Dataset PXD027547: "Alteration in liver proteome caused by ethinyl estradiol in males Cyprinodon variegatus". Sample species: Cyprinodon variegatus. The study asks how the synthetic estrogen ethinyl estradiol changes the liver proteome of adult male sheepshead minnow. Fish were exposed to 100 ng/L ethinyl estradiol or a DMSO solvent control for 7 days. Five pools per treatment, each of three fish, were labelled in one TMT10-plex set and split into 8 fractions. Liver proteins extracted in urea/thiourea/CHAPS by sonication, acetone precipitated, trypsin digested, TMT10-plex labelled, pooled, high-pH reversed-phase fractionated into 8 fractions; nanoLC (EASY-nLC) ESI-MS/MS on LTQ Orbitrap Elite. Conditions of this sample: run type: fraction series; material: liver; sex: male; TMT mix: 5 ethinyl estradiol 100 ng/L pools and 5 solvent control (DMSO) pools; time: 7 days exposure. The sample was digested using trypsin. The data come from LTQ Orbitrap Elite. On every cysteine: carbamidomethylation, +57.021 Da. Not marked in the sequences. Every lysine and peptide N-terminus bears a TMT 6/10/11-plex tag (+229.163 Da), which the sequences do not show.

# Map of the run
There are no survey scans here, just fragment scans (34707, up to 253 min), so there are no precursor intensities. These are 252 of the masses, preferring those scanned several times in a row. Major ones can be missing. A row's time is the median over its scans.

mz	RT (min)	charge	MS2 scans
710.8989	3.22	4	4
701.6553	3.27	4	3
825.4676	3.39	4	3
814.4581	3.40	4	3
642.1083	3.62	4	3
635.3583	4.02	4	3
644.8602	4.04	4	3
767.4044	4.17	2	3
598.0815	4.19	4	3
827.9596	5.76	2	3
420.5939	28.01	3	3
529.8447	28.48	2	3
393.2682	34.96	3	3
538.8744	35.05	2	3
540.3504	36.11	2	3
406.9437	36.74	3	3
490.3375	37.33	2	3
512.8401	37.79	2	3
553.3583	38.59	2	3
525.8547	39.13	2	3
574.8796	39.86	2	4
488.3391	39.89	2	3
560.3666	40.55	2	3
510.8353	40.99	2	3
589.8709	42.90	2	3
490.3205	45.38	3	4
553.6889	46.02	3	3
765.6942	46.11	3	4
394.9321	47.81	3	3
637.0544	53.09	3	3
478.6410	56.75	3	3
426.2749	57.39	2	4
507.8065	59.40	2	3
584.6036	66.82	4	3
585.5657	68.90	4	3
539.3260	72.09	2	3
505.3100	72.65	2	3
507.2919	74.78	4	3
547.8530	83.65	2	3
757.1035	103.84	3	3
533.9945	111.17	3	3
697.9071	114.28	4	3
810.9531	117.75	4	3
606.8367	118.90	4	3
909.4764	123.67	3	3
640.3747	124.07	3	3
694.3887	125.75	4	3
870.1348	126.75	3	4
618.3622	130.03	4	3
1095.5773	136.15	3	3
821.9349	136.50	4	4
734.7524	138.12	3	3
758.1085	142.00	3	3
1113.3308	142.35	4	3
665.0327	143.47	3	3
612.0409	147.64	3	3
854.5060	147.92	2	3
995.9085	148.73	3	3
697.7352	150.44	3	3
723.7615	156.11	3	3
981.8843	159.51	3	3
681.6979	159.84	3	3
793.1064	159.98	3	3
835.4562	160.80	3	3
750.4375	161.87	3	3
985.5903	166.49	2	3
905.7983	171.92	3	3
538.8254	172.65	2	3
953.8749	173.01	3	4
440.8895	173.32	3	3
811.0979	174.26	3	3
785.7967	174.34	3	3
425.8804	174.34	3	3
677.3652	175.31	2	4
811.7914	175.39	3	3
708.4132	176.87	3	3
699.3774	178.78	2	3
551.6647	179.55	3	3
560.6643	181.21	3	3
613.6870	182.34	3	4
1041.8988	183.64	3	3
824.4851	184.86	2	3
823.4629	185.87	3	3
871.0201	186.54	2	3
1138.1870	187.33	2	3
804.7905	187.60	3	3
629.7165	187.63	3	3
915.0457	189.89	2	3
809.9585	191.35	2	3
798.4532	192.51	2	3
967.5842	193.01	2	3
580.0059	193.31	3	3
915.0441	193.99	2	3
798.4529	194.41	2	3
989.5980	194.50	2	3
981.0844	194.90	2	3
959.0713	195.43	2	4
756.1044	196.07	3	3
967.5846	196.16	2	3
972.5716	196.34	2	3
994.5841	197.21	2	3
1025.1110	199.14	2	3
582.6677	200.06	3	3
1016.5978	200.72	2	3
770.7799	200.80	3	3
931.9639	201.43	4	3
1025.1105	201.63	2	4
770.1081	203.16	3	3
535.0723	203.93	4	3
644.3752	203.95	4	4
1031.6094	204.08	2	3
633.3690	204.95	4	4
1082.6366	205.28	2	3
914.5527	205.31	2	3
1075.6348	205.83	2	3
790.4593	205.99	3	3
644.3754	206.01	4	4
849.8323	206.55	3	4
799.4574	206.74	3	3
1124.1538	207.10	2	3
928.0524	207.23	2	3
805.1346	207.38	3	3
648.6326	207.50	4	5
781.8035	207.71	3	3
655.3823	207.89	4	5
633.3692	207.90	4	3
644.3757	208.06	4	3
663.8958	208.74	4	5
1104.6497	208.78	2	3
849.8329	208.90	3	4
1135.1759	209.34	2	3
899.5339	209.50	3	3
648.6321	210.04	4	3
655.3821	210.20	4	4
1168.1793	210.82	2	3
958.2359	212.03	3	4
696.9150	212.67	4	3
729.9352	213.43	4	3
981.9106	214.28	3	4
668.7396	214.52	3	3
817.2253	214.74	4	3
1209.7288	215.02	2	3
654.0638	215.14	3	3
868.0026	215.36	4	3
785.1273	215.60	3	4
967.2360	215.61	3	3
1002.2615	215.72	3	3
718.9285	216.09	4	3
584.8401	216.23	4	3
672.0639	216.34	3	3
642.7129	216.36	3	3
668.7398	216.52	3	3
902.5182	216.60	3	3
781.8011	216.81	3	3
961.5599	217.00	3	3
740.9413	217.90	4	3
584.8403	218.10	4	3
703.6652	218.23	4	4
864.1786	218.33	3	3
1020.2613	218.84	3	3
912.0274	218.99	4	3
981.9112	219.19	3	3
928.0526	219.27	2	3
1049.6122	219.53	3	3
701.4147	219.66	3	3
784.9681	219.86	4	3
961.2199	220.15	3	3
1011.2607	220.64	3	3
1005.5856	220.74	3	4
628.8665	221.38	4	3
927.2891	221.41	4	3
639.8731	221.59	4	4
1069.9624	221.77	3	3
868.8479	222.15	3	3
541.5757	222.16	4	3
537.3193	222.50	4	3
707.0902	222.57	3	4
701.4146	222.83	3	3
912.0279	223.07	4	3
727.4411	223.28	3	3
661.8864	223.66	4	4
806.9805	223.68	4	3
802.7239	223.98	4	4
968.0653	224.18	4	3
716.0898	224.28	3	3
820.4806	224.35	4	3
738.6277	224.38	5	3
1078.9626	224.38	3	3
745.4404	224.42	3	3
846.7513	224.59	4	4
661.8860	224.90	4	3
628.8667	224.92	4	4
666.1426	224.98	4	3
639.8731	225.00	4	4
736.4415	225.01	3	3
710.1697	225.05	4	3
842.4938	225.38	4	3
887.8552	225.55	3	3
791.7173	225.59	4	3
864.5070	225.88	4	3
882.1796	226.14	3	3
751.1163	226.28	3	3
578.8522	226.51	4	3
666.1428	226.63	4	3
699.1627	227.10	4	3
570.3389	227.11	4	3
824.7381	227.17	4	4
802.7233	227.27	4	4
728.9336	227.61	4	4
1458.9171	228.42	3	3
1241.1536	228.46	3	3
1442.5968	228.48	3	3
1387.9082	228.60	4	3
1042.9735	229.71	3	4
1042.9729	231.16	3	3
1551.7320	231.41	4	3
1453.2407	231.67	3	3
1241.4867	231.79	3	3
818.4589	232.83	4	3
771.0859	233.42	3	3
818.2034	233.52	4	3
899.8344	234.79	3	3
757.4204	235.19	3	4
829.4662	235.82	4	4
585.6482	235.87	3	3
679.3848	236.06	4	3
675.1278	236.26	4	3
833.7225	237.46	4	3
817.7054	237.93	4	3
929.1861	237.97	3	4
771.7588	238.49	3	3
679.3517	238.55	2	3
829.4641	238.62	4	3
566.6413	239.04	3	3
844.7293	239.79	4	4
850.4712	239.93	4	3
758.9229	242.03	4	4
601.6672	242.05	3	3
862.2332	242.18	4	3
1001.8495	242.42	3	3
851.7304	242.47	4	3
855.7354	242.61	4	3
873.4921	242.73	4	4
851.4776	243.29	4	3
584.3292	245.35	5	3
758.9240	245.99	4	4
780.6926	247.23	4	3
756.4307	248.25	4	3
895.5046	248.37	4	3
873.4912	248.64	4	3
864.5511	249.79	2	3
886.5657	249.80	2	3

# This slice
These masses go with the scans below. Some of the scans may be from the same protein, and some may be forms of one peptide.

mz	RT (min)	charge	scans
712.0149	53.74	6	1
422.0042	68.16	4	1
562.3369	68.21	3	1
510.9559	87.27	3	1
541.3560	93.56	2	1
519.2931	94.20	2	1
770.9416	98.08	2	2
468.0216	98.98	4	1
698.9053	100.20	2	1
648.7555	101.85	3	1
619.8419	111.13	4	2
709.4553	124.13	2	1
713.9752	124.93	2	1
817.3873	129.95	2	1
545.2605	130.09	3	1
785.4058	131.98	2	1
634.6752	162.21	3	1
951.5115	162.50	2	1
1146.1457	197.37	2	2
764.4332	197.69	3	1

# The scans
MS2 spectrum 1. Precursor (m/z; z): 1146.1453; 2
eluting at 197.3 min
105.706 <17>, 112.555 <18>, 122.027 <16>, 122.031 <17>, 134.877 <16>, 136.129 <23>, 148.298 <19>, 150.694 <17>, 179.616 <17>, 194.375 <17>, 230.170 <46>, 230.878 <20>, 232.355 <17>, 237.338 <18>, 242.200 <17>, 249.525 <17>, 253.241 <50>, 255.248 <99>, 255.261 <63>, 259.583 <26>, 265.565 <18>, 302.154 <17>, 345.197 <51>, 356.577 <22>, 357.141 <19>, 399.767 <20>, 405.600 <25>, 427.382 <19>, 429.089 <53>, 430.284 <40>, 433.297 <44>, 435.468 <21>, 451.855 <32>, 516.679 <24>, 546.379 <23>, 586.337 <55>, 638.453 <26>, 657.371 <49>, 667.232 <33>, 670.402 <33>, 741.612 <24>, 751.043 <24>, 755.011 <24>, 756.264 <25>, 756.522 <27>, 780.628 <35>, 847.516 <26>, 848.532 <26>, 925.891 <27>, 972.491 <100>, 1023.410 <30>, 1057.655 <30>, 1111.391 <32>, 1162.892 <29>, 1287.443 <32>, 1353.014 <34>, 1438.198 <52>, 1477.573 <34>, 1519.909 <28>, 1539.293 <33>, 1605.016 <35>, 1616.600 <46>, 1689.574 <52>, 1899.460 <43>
Proposed peptide: DIQAWEYVPLGPFLGK (prob. 99%)
Peak assignments: 230.170: whole tag; 345.197: b1+; 430.284: a2+; 433.297: y2+; 546.379: y3+; 586.337: b3+; 657.371: b4+; 847.516: y6+; 972.491: b6+; 1057.655: y8+

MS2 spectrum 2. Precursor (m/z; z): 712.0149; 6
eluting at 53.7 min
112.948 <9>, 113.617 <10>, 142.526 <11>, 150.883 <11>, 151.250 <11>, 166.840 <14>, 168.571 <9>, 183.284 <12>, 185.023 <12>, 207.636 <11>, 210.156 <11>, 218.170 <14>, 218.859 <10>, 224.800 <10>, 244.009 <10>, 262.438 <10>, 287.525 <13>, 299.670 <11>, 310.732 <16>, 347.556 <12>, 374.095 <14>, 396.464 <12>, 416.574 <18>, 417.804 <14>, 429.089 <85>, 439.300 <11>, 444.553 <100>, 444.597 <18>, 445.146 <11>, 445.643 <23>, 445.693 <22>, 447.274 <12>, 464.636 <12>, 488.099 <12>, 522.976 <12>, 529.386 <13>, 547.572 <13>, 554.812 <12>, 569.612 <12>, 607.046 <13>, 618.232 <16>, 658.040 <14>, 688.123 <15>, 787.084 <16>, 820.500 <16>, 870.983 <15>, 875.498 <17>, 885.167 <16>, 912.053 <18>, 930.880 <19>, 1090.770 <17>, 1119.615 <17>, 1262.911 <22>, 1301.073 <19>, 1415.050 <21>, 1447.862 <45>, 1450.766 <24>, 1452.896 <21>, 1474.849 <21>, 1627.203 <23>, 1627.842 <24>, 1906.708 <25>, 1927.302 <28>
Proposed peptide: no reliable match

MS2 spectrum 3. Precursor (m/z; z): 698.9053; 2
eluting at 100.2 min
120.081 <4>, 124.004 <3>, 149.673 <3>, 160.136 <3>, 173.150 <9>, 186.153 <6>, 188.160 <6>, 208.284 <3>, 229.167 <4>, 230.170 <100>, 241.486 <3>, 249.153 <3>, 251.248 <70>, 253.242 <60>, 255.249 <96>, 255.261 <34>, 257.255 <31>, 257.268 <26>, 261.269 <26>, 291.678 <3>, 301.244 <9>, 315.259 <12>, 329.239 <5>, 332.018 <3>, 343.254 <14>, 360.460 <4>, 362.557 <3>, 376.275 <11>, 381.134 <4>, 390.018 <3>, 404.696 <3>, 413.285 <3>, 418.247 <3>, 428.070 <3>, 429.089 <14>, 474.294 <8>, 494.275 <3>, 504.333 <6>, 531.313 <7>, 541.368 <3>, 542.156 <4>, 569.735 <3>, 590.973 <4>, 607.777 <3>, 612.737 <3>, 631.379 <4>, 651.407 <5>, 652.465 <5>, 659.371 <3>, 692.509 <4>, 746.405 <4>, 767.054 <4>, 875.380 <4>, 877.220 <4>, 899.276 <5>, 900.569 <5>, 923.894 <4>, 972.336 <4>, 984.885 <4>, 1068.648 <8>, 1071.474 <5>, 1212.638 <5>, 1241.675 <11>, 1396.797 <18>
Proposed peptide: IMGQSFQK (prob. 90%)
Peak assignments: 120.081: immonium F; 230.170: whole tag; 315.259: a1+; 343.254: b1+; 376.275: y1+; 474.294: b2+; 504.333: y2+; 531.313: b3+; 631.379: a4+; 651.407: y3+; 659.371: b4+; 746.405: b5+; 1396.797: p+

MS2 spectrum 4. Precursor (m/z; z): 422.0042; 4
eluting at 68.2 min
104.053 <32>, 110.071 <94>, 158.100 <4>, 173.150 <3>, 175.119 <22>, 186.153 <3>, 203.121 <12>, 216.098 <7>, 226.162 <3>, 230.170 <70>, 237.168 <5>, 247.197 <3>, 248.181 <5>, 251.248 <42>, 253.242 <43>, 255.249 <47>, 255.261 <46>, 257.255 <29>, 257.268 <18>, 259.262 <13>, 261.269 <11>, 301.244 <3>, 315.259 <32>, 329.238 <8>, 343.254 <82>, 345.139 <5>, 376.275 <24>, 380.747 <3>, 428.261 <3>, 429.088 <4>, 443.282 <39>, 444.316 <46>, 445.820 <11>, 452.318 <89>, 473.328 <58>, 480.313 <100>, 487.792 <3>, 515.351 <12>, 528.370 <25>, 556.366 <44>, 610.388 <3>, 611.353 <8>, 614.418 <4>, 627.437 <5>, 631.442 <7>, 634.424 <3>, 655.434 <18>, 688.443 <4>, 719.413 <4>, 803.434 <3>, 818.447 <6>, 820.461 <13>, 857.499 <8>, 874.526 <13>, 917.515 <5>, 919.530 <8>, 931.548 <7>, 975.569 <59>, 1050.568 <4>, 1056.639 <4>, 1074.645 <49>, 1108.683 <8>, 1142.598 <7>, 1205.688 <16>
Proposed peptide: LHMVTNEVKR (prob. 99%)
Peak assignments: 104.053: immonium M; 110.071: immonium H; 175.119: y1+; 216.098: int(TN); 230.170: whole tag; 315.259: a1+; 343.254: b1+; 345.139: int(TNE); 380.747: y4++; 452.318: a2+; 480.313: b2+; 515.351: y2-NH3+; 611.353: b3+; 614.418: y3-NH3+; 631.442: y3+; 857.499: y5-NH3+; 874.526: y5+; 975.569: y6+; 1056.639: y7-H2O+; 1074.645: y7+; 1205.688: y8+

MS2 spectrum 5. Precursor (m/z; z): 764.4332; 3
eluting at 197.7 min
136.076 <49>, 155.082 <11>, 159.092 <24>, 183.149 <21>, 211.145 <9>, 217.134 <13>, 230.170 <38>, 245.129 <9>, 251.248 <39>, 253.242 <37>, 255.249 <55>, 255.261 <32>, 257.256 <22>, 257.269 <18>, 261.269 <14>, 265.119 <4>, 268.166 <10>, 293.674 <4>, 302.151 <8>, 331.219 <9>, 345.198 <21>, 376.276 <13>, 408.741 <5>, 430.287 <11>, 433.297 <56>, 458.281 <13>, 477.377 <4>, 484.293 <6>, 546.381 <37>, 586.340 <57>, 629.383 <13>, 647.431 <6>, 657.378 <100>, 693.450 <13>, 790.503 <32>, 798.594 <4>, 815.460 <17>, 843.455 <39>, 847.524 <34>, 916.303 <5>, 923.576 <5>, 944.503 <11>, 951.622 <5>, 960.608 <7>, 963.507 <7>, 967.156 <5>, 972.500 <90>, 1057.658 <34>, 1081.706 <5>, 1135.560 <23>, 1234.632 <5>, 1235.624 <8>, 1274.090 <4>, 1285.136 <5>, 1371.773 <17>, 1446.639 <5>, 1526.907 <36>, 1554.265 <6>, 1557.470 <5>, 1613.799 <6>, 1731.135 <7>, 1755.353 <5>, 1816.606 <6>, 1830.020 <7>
Same neutral mass as scan 1, in a different charge state and at about the same time. The peaks in common include that scan's b1+, b3+, b4+, b6+, y2+, y3+, y6+ and y8+.
Proposed peptide: DIQAWEYVPLGPFLGK (prob. 99%)
Peak assignments: 136.076: immonium Y; 155.082: int(GP); 159.092: immonium W; 183.149: int(PL-CO); 211.145: int(PL); 217.134: int(PF-CO); 230.170: whole tag; 245.129: int(PF); 268.166: int(PLG); 302.151: int(GPF); 345.198: b1+; 376.276: y1+; 430.287: a2+; 433.297: y2+; 458.281: b2+; 546.381: y3+; 586.340: b3+; 629.383: a4+; 657.378: b4+; 693.450: y4+; 790.503: y5+; 815.460: a5+; 843.455: b5+; 847.524: y6+; 944.503: a6+; 960.608: y7+; 972.500: b6+; 1057.658: y8+; 1135.560: b7+; 1234.632: b8+

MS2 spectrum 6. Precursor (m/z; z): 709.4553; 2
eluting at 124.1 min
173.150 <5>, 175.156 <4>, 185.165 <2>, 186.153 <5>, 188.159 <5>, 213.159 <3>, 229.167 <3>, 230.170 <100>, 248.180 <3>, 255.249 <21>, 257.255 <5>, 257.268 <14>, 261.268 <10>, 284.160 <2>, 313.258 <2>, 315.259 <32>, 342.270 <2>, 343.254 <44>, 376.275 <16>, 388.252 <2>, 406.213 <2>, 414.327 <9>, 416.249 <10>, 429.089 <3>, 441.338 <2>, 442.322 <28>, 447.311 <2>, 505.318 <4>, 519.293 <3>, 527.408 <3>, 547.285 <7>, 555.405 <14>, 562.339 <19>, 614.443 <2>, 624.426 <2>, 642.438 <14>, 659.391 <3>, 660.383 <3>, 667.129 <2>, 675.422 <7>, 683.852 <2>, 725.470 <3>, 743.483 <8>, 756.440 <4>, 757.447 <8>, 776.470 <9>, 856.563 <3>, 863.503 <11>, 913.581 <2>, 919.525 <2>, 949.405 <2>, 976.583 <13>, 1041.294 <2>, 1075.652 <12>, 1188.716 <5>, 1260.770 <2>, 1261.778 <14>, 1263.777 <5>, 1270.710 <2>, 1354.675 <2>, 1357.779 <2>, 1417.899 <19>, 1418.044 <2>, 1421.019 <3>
Proposed peptide: IVLSTLGEK (prob. 99%)
Peak assignments: 185.165: int(VL-CO); 213.159: int(VL); 230.170: whole tag; 315.259: a1+; 343.254: b1+; 376.275: y1+; 414.327: a2+; 442.322: b2+; 505.318: y2+; 527.408: a3+; 555.405: b3+; 562.339: y3+; 614.443: a4+; 624.426: b4-H2O+; 642.438: b4+; 675.422: y4+; 725.470: b5-H2O+; 743.483: b5+; 776.470: y5+; 856.563: b6+; 863.503: y6+; 913.581: b7+; 976.583: y7+; 1075.652: y8+; 1417.899: p+

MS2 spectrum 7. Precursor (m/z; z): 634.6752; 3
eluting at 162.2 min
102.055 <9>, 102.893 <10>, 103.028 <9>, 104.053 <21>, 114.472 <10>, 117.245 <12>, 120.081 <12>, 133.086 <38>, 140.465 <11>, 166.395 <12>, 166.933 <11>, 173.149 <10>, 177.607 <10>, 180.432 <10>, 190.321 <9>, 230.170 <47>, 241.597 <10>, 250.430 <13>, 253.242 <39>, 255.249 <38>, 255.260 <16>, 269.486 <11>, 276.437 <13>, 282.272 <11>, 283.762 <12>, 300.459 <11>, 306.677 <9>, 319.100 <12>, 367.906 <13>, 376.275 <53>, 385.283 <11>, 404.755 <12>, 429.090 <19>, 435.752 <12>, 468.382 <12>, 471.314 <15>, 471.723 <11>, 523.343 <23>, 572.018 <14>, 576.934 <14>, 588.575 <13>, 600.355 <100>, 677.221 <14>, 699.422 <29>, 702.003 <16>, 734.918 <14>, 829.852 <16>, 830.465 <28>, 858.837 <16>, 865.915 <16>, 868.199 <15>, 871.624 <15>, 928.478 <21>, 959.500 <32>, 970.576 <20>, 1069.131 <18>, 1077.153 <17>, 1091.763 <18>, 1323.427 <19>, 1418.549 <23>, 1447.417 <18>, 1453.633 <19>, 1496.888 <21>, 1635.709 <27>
Proposed peptide: IQEVMEMTSTFK (prob. 99%)
Peak assignments: 102.055: immonium E; 104.053: immonium M; 120.081: immonium F; 230.170: whole tag; 376.275: y1+; 471.314: b2+; 523.343: y2+; 600.355: b3+; 699.422: b4+; 830.465: b5+; 959.500: b6+

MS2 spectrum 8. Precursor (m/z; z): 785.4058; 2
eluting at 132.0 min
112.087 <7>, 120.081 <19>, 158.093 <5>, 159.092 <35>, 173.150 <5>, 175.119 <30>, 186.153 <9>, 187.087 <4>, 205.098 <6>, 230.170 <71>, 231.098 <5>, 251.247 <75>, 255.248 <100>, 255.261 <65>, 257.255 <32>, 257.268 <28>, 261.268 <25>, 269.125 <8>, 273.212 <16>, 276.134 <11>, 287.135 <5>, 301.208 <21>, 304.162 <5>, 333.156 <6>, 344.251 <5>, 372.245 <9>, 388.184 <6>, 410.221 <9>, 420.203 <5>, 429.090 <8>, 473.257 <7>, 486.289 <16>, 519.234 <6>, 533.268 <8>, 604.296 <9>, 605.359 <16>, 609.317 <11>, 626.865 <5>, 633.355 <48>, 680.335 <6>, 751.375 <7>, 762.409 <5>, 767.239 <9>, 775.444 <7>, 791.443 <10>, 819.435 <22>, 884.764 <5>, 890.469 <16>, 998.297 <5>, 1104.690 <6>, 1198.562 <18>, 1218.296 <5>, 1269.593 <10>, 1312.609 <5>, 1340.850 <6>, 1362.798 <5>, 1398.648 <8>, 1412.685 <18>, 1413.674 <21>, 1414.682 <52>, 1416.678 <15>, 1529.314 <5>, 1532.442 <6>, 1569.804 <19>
Proposed peptide: AAGGFWAFGATER (prob. 99%)
Peak assignments: 112.087: immonium R-NH3; 120.081: immonium F; 158.093: y1-NH3+; 159.092: immonium W; 175.119: y1+; 230.170: whole tag; 273.212: a1+; 276.134: int(AFG); 287.135: y2-NH3+; 301.208: b1+; 304.162: y2+; 333.156: int(AGGF); 344.251: a2+; 372.245: b2+; 388.184: y3-NH3+; 486.289: b4+; 533.268: y5+; 605.359: a5+; 633.355: b5+; 680.335: y6+; 751.375: y7+; 791.443: a6+; 819.435: b6+; 890.469: b7+; 1198.562: y11+; 1269.593: y12+; 1569.804: p+

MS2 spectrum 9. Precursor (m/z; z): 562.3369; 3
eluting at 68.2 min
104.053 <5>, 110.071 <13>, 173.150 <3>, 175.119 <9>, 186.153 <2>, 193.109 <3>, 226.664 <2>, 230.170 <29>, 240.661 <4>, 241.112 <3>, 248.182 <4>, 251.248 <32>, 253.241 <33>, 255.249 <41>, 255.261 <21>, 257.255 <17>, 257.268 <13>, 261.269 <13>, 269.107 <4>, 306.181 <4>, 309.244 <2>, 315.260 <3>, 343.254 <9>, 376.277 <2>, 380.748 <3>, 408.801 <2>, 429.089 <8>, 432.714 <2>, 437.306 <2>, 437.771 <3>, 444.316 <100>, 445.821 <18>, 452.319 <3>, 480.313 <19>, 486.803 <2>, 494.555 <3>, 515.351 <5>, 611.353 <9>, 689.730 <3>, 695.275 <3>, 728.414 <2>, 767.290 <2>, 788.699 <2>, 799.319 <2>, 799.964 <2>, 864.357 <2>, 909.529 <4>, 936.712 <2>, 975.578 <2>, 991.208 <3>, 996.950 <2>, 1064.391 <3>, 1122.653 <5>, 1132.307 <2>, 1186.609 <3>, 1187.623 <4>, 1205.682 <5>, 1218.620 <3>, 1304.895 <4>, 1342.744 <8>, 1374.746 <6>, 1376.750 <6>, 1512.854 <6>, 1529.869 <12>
Same neutral mass as scan 4, in a different charge state and at about the same time. Shared peaks include scan 4's b1+, b2+, b3+, y1+, y4++, y6+ and y8+.
Proposed peptide: LHMVTNEVKR (prob. 99%)
Peak assignments: 104.053: immonium M; 110.071: immonium H; 175.119: y1+; 230.170: whole tag; 240.661: b2++; 306.181: b3++; 315.260: a1+; 343.254: b1+; 380.748: y4++; 437.771: y5++; 452.319: a2+; 480.313: b2+; 515.351: y2-NH3+; 611.353: b3+; 975.578: y6+; 1205.682: y8+; 1342.744: y9+

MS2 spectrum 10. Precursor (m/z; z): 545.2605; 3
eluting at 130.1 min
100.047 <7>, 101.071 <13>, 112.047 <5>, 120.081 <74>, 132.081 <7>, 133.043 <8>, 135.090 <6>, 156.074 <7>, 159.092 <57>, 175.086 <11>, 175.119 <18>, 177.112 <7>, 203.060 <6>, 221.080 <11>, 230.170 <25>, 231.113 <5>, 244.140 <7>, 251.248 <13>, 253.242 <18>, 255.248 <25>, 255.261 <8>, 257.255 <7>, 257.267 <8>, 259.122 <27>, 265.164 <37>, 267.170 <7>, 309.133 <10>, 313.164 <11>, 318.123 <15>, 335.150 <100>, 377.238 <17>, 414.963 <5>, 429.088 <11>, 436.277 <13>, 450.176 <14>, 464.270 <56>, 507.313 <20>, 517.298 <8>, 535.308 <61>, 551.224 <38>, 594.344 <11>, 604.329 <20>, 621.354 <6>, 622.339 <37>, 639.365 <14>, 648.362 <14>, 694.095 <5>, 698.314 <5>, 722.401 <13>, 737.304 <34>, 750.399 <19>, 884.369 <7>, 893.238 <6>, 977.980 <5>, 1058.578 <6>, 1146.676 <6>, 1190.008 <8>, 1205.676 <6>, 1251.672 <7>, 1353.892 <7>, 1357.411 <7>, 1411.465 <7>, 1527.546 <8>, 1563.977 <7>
Proposed peptide: FSASQFWTDCR (prob. 99%)
Peak assignments: 101.071: immonium Q; 120.081: immonium F; 133.043: immonium C(cam); 159.092: immonium W; 175.119: y1+; 230.170: whole tag; 318.123: y2-NH3+; 335.150: y2+; 377.238: b1+; 436.277: a2+; 450.176: y3+; 464.270: b2+; 507.313: a3+; 517.298: b3-H2O+; 535.308: b3+; 551.224: y4+; 594.344: a4+; 604.329: b4-H2O+; 622.339: b4+; 722.401: a5+; 737.304: y5+; 750.399: b5+; 884.369: y6+

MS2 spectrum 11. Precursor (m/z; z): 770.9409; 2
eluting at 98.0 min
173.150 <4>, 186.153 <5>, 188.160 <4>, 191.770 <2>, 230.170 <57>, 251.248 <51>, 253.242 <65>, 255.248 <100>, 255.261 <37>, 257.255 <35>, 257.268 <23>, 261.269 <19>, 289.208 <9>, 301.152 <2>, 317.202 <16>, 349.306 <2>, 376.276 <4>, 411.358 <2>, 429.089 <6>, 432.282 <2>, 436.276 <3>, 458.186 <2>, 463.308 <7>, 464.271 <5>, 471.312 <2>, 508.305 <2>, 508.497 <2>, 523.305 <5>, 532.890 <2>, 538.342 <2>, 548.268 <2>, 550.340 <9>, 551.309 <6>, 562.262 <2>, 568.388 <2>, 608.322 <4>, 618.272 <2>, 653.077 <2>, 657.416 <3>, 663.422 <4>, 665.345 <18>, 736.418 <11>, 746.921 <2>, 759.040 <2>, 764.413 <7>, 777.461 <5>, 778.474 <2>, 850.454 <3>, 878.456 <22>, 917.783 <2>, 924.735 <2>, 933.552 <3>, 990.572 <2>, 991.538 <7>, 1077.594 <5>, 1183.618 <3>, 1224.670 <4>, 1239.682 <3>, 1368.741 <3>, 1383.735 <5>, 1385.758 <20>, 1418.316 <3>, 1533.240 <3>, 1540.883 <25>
Proposed peptide: SFSGGVNLSSK (prob. 99%)
Peak assignments: 230.170: whole tag; 289.208: a1+; 301.152: int(SGGV); 317.202: b1+; 376.276: y1+; 436.276: a2+; 463.308: y2+; 464.271: b2+; 523.305: a3+; 550.340: y3+; 551.309: b3+; 608.322: b4+; 663.422: y4+; 665.345: b5+; 736.418: a6+; 764.413: b6+; 777.461: y5+; 878.456: b7+; 933.552: y7+; 990.572: y8+; 991.538: b8+; 1224.670: y10+

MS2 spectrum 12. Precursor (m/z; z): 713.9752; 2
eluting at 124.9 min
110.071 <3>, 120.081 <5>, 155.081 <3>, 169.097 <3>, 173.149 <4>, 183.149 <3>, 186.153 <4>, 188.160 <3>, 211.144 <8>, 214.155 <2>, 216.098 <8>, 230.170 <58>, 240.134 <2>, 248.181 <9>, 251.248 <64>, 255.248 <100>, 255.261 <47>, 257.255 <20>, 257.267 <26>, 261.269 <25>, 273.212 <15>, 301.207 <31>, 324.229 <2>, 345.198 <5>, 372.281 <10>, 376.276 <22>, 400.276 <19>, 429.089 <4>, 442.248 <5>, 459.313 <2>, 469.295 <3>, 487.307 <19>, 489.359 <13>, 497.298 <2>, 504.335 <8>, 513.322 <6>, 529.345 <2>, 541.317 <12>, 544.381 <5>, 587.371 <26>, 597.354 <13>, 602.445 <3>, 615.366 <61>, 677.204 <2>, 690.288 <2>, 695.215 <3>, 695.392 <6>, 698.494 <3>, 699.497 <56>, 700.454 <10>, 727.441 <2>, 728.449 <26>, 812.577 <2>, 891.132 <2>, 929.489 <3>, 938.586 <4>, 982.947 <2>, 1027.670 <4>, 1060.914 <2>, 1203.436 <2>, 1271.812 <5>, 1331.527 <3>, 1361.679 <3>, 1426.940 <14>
Proposed peptide: AVSQIPLLK (prob. 99%)
Peak assignments: 230.170: whole tag; 273.212: a1+; 301.207: b1+; 324.229: int(IPL); 372.281: a2+; 376.276: y1+; 400.276: b2+; 459.313: a3+; 469.295: b3-H2O+; 487.307: b3+; 489.359: y2+; 587.371: a4+; 597.354: b4-H2O+; 602.445: y3+; 615.366: b4+; 699.497: y4+; 700.454: a5+; 728.449: b5+; 812.577: y5+; 938.586: b7+; 1027.670: y7+; 1426.940: p+

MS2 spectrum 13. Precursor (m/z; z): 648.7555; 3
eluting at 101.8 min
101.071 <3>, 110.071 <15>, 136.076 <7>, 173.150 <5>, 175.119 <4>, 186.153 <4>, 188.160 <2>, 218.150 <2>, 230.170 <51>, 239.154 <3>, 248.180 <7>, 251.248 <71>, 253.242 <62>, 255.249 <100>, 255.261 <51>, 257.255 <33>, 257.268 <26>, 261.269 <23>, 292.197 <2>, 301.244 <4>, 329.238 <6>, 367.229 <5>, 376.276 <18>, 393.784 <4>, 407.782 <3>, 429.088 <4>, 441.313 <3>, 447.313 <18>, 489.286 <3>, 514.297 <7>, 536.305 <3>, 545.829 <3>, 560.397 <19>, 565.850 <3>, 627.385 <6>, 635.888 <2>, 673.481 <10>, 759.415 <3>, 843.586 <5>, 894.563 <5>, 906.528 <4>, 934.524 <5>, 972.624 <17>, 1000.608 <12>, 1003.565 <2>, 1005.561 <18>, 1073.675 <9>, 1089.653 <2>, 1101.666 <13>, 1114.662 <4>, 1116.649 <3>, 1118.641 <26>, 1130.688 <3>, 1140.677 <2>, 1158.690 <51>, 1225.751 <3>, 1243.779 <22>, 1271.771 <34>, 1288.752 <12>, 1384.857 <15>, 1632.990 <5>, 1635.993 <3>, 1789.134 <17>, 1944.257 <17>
Proposed peptide: VKQGETGLLLAK (prob. 99%)
Peak assignments: 101.071: immonium Q; 230.170: whole tag; 301.244: a1+; 329.238: b1+; 376.276: y1+; 393.784: y5++; 407.782: b3++; 447.313: y2+; 560.397: y3+; 565.850: y9++; 627.385: b8-H2O++; 673.481: y4+; 843.586: y6+; 972.624: p++; 1073.675: y8+; 1101.666: b6+; 1130.688: y9+; 1140.677: b7-H2O+; 1158.690: b7+; 1243.779: a8+; 1271.771: b8+; 1384.857: b9+; 1944.257: p+

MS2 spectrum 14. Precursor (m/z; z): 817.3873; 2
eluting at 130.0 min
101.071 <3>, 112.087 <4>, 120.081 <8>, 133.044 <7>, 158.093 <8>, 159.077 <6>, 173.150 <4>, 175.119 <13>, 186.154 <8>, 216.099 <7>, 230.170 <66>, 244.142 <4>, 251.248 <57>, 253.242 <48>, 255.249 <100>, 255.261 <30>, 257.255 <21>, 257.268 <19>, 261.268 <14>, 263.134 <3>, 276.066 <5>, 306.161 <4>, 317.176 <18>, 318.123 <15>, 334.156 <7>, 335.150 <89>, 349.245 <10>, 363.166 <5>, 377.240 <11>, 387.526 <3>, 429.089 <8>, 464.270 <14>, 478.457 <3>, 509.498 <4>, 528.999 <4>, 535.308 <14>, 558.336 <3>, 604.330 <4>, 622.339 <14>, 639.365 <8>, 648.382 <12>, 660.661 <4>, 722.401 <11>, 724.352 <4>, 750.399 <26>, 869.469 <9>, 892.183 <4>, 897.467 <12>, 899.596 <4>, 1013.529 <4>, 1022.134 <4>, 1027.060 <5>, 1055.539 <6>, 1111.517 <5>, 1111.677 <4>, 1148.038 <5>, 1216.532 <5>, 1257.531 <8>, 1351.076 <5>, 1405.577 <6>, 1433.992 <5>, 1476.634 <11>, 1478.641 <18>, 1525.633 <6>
Same neutral mass as scan 10, at another charge and at about the same time. Recurring here: scan 10's b1+, b2+, b3+, b4+, b5+, y1+ and y2+.
Proposed peptide: FSASQFWTDCR (prob. 99%)
Peak assignments: 101.071: immonium Q; 112.087: immonium R-NH3; 120.081: immonium F; 133.044: immonium C(cam); 158.093: y1-NH3+; 175.119: y1+; 230.170: whole tag; 318.123: y2-NH3+; 335.150: y2+; 349.245: a1+; 363.166: int(SQF); 377.240: b1+; 464.270: b2+; 535.308: b3+; 604.330: b4-H2O+; 622.339: b4+; 722.401: a5+; 750.399: b5+; 869.469: a6+; 897.467: b6+; 1257.531: y10+

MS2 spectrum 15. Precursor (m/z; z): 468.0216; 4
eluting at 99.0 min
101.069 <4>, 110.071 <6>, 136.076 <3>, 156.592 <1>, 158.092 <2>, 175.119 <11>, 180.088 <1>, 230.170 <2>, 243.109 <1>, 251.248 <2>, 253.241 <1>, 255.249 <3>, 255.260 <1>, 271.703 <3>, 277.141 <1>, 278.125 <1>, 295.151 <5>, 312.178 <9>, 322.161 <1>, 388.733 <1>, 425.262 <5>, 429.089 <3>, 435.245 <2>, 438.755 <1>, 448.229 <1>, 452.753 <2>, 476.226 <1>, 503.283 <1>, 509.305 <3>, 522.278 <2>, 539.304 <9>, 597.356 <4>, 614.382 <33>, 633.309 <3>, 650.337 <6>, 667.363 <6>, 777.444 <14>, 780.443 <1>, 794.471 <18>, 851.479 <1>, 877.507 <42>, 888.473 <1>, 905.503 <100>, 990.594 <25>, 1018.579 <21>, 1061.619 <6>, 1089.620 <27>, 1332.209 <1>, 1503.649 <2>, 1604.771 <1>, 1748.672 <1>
Proposed peptide: RLDYQIALQNLHR (prob. 99%)
Peak assignments: 101.069: immonium Q; 110.071: immonium H; 136.076: immonium Y; 156.592: y2++; 158.092: y1-NH3+; 175.119: y1+; 230.170: whole tag; 243.109: int(QN); 295.151: y2-NH3+; 312.178: y2+; 425.262: y3+; 522.278: y4-NH3+; 539.304: y4+; 597.356: b3-NH3+; 614.382: b3+; 650.337: y5-NH3+; 667.363: y5+; 777.444: b4+; 780.443: y6+; 851.479: y7+; 877.507: a5+; 888.473: b5-NH3+; 905.503: b5+; 990.594: a6+; 1018.579: b6+; 1089.620: b7+

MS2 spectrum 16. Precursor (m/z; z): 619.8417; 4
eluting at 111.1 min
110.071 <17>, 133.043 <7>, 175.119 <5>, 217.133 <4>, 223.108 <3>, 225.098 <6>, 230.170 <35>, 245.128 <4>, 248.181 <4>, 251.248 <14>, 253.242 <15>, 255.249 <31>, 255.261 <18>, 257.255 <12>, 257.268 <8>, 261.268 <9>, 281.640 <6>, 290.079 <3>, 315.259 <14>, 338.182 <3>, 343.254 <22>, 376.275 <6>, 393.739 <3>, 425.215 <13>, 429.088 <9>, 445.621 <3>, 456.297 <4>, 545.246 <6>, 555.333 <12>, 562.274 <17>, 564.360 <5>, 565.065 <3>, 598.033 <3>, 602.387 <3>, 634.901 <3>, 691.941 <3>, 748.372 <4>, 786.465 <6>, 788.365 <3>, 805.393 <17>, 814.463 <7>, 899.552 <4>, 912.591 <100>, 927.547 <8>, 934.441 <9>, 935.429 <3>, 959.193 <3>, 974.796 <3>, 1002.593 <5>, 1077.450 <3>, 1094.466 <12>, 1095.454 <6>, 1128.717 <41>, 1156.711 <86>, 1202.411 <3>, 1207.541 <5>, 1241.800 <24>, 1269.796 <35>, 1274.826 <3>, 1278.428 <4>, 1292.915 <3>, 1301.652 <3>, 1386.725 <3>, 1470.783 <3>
Proposed peptide: IPDKPFIICEGSVHSYR (prob. 99%)
Peak assignments: 110.071: immonium H; 133.043: immonium C(cam); 175.119: y1+; 217.133: int(PF-CO); 225.098: int(HS); 230.170: whole tag; 245.128: int(PF); 281.640: y4++; 290.079: int(CE); 315.259: a1+; 338.182: y2+; 343.254: b1+; 425.215: y3+; 545.246: y4-NH3+; 555.333: b3+; 562.274: y4+; 602.387: int(KPF); 691.941: b8++; 748.372: y6+; 788.365: y7-NH3+; 805.393: y7+; 814.463: int(PDKPF); 912.591: b4+; 927.547: int(PDKPFI); 934.441: y8+; 1094.466: y9+; 1128.717: a6+; 1156.711: b6+; 1207.541: y10+; 1241.800: a7+; 1269.796: b7+

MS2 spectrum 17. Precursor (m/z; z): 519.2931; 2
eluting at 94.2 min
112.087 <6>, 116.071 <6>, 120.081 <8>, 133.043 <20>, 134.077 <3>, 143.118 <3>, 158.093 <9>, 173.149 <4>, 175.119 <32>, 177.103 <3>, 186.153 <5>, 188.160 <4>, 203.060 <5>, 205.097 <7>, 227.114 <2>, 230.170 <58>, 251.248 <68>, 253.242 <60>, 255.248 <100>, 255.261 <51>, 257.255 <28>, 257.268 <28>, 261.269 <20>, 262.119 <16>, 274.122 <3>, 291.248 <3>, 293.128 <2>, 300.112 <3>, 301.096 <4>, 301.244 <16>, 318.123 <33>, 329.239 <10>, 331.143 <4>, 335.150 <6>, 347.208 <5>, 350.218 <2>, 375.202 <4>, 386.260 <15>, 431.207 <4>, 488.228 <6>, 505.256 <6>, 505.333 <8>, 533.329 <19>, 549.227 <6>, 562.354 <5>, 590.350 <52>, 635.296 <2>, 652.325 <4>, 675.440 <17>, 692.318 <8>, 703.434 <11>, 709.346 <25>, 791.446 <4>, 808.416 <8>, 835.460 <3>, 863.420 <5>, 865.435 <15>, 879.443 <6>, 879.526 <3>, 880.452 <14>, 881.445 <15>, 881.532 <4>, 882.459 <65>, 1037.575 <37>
Proposed peptide: VGFGLCR (prob. 99%)
Peak assignments: 112.087: immonium R-NH3; 120.081: immonium F; 133.043: immonium C(cam); 158.093: y1-NH3+; 175.119: y1+; 230.170: whole tag; 262.119: int(GFG); 301.244: a1+; 318.123: y2-NH3+; 329.239: b1+; 331.143: int(GLC); 335.150: y2+; 375.202: int(GFGL); 386.260: b2+; 431.207: y3-NH3+; 488.228: y4-NH3+; 505.256: y4+; 505.333: a3+; 533.329: b3+; 562.354: a4+; 590.350: b4+; 635.296: y5-NH3+; 652.325: y5+; 675.440: a5+; 692.318: y6-NH3+; 703.434: b5+; 709.346: y6+; 1037.575: p+

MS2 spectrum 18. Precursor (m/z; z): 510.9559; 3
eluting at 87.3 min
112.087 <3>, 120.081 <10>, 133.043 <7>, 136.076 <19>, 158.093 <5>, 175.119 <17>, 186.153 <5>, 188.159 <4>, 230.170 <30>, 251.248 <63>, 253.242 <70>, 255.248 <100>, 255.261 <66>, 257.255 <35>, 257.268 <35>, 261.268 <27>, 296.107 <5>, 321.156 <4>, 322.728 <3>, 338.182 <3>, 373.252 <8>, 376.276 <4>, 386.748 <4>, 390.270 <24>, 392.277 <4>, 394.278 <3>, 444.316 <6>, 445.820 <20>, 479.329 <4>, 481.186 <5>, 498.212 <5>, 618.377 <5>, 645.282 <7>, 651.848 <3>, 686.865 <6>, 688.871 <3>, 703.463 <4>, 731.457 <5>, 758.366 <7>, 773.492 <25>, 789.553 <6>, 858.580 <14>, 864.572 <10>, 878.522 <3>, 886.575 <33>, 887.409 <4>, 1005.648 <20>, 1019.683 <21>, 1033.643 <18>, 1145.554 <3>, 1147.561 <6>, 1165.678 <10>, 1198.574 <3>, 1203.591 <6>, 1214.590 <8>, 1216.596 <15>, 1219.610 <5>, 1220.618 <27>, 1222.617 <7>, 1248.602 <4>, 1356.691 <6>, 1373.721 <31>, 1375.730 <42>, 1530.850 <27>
Proposed peptide: GKELFCYR (prob. 99%)
Peak assignments: 112.087: immonium R-NH3; 120.081: immonium F; 133.043: immonium C(cam); 136.076: immonium Y; 158.093: y1-NH3+; 175.119: y1+; 230.170: whole tag; 321.156: y2-NH3+; 322.728: b2++; 338.182: y2+; 481.186: y3-NH3+; 498.212: y3+; 645.282: y4+; 758.366: y5+; 773.492: b3+; 858.580: a4+; 886.575: b4+; 887.409: y6+; 1005.648: a5+; 1033.643: b5+; 1530.850: p+

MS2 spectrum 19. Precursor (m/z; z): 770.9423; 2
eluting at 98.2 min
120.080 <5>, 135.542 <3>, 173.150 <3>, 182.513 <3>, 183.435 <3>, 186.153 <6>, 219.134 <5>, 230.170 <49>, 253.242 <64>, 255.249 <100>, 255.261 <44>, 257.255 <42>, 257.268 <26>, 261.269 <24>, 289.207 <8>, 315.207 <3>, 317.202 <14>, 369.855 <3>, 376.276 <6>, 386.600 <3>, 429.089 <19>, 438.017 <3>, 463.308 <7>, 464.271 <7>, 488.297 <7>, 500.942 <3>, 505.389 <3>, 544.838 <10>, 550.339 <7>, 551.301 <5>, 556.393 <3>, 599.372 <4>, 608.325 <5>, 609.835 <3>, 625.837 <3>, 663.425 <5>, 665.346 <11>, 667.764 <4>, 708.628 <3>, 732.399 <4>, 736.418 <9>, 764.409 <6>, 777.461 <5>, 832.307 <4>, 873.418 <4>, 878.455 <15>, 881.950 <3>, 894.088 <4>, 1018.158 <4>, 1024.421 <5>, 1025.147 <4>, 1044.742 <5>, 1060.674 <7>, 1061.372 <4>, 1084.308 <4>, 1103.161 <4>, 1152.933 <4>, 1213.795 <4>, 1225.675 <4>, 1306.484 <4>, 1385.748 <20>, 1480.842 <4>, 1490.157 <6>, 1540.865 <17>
The same precursor as scan 11 and at about the same time. The peaks in common include scan 11's b5+, b6+, b7+, y1+, y2+, y3+, y4+ and y5+.
Proposed peptide: SFSGGVNLSSK (prob. 99%)
Peak assignments: 120.080: immonium F; 230.170: whole tag; 289.207: a1+; 317.202: b1+; 376.276: y1+; 463.308: y2+; 464.271: b2+; 550.339: y3+; 551.301: b3+; 608.325: b4+; 663.425: y4+; 665.346: b5+; 736.418: a6+; 764.409: b6+; 777.461: y5+; 878.455: b7+; 1540.865: p+

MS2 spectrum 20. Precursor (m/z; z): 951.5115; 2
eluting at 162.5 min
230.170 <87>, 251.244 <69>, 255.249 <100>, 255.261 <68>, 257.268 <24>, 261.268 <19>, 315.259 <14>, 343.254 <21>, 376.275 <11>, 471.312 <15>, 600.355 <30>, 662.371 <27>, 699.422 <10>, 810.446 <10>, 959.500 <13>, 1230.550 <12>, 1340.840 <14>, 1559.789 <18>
The same neutral mass as scan 7, at another charge and at about the same time. Shared peaks include that scan's b2+, b3+, b4+, b6+ and y1+.
Proposed peptide: IQEVMEMTSTFK (prob. 99%)
Peak assignments: 230.170: whole tag; 315.259: a1+; 343.254: b1+; 376.275: y1+; 471.312: b2+; 600.355: b3+; 699.422: b4+; 959.500: b6+

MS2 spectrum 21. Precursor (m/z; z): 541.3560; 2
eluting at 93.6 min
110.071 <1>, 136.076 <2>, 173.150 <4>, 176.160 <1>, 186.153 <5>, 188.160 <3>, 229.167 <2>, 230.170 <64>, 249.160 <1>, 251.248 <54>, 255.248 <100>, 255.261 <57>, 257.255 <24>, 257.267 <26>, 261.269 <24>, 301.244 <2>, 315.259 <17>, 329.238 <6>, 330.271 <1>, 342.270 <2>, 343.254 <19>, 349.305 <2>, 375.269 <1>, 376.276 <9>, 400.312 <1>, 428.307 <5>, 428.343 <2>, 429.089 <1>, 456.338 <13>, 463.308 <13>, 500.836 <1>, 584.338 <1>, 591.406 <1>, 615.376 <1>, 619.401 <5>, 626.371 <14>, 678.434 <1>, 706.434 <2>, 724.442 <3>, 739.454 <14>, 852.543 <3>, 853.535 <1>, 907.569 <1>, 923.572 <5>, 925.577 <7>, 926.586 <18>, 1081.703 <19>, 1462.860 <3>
Proposed peptide: no confident match

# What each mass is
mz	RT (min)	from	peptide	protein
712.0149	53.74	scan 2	not assigned	-
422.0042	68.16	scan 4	LHMVTNEVKR	ATP synthase subunit b (A0A3Q2CIH7)
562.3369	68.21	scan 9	LHMVTNEVKR	ATP synthase subunit b (A0A3Q2CIH7)
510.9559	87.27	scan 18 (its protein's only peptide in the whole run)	GKELFCYR	CCHC-type zinc finger, nucleic acid binding protein a (A0A3Q2GIR4) (rests on one peptide)
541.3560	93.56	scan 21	not assigned	-
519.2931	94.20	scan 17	VGFGLCR	Fumarylacetoacetase (A0A3Q2CAJ6)
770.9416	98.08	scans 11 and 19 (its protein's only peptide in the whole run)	SFSGGVNLSSK	Mitochondrial-processing peptidase subunit beta (A0A3Q2C815) (rests on one peptide)
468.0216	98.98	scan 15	RLDYQIALQNLHR	ATP synthase subunit b (A0A3Q2CIH7)
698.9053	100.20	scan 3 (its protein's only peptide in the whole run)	IMGQSFQK	Beta-carotene 15, 15-dioxygenase 2, like (A0A3Q2DVE1) (rests on one peptide)
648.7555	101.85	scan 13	VKQGETGLLLAK	long-chain-fatty-acid--CoA ligase (A0A3Q2E6S1)
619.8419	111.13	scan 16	IPDKPFIICEGSVHSYR	long-chain-fatty-acid--CoA ligase (A0A3Q2E6S1)
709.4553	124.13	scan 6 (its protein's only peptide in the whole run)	IVLSTLGEK	Myosin, light chain 1, alkali; skeletal, fast (A0A3Q2D5M7) (rests on one peptide)
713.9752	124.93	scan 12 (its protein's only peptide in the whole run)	AVSQIPLLK	Ubiquitin-fold modifier-conjugating enzyme 1 (A0A3Q2EIE1) (rests on one peptide)
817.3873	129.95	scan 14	FSASQFWTDCR	long-chain-fatty-acid--CoA ligase (A0A3Q2E6S1)
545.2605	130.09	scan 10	FSASQFWTDCR	long-chain-fatty-acid--CoA ligase (A0A3Q2E6S1)
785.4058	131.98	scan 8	AAGGFWAFGATER	long-chain-fatty-acid--CoA ligase (A0A3Q2E6S1)
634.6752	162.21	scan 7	IQEVMEMTSTFK	long-chain-fatty-acid--CoA ligase (A0A3Q2E6S1)
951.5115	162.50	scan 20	IQEVMEMTSTFK	long-chain-fatty-acid--CoA ligase (A0A3Q2E6S1)
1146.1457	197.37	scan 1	DIQAWEYVPLGPFLGK	Fumarylacetoacetase (A0A3Q2CAJ6)
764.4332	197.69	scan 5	DIQAWEYVPLGPFLGK	Fumarylacetoacetase (A0A3Q2CAJ6)

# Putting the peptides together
- Scans 1, 5 and 17: 2 peptides of Fumarylacetoacetase (A0A3Q2CAJ6). These scans cover residues 138-153 and 279-285 of its 294 residues.
- Scans 4, 9 and 15: 2 peptides of ATP synthase subunit b (A0A3Q2CIH7). These scans cover residues 182-204 of its 252 residues.
- Scans 7, 8, 10, 13, 14, 16 and 20: 5 peptides of long-chain-fatty-acid--CoA ligase (A0A3Q2E6S1). These scans cover residues 75-91, 256-268, 303-313, 428-439 and 572-583 of its 631 residues.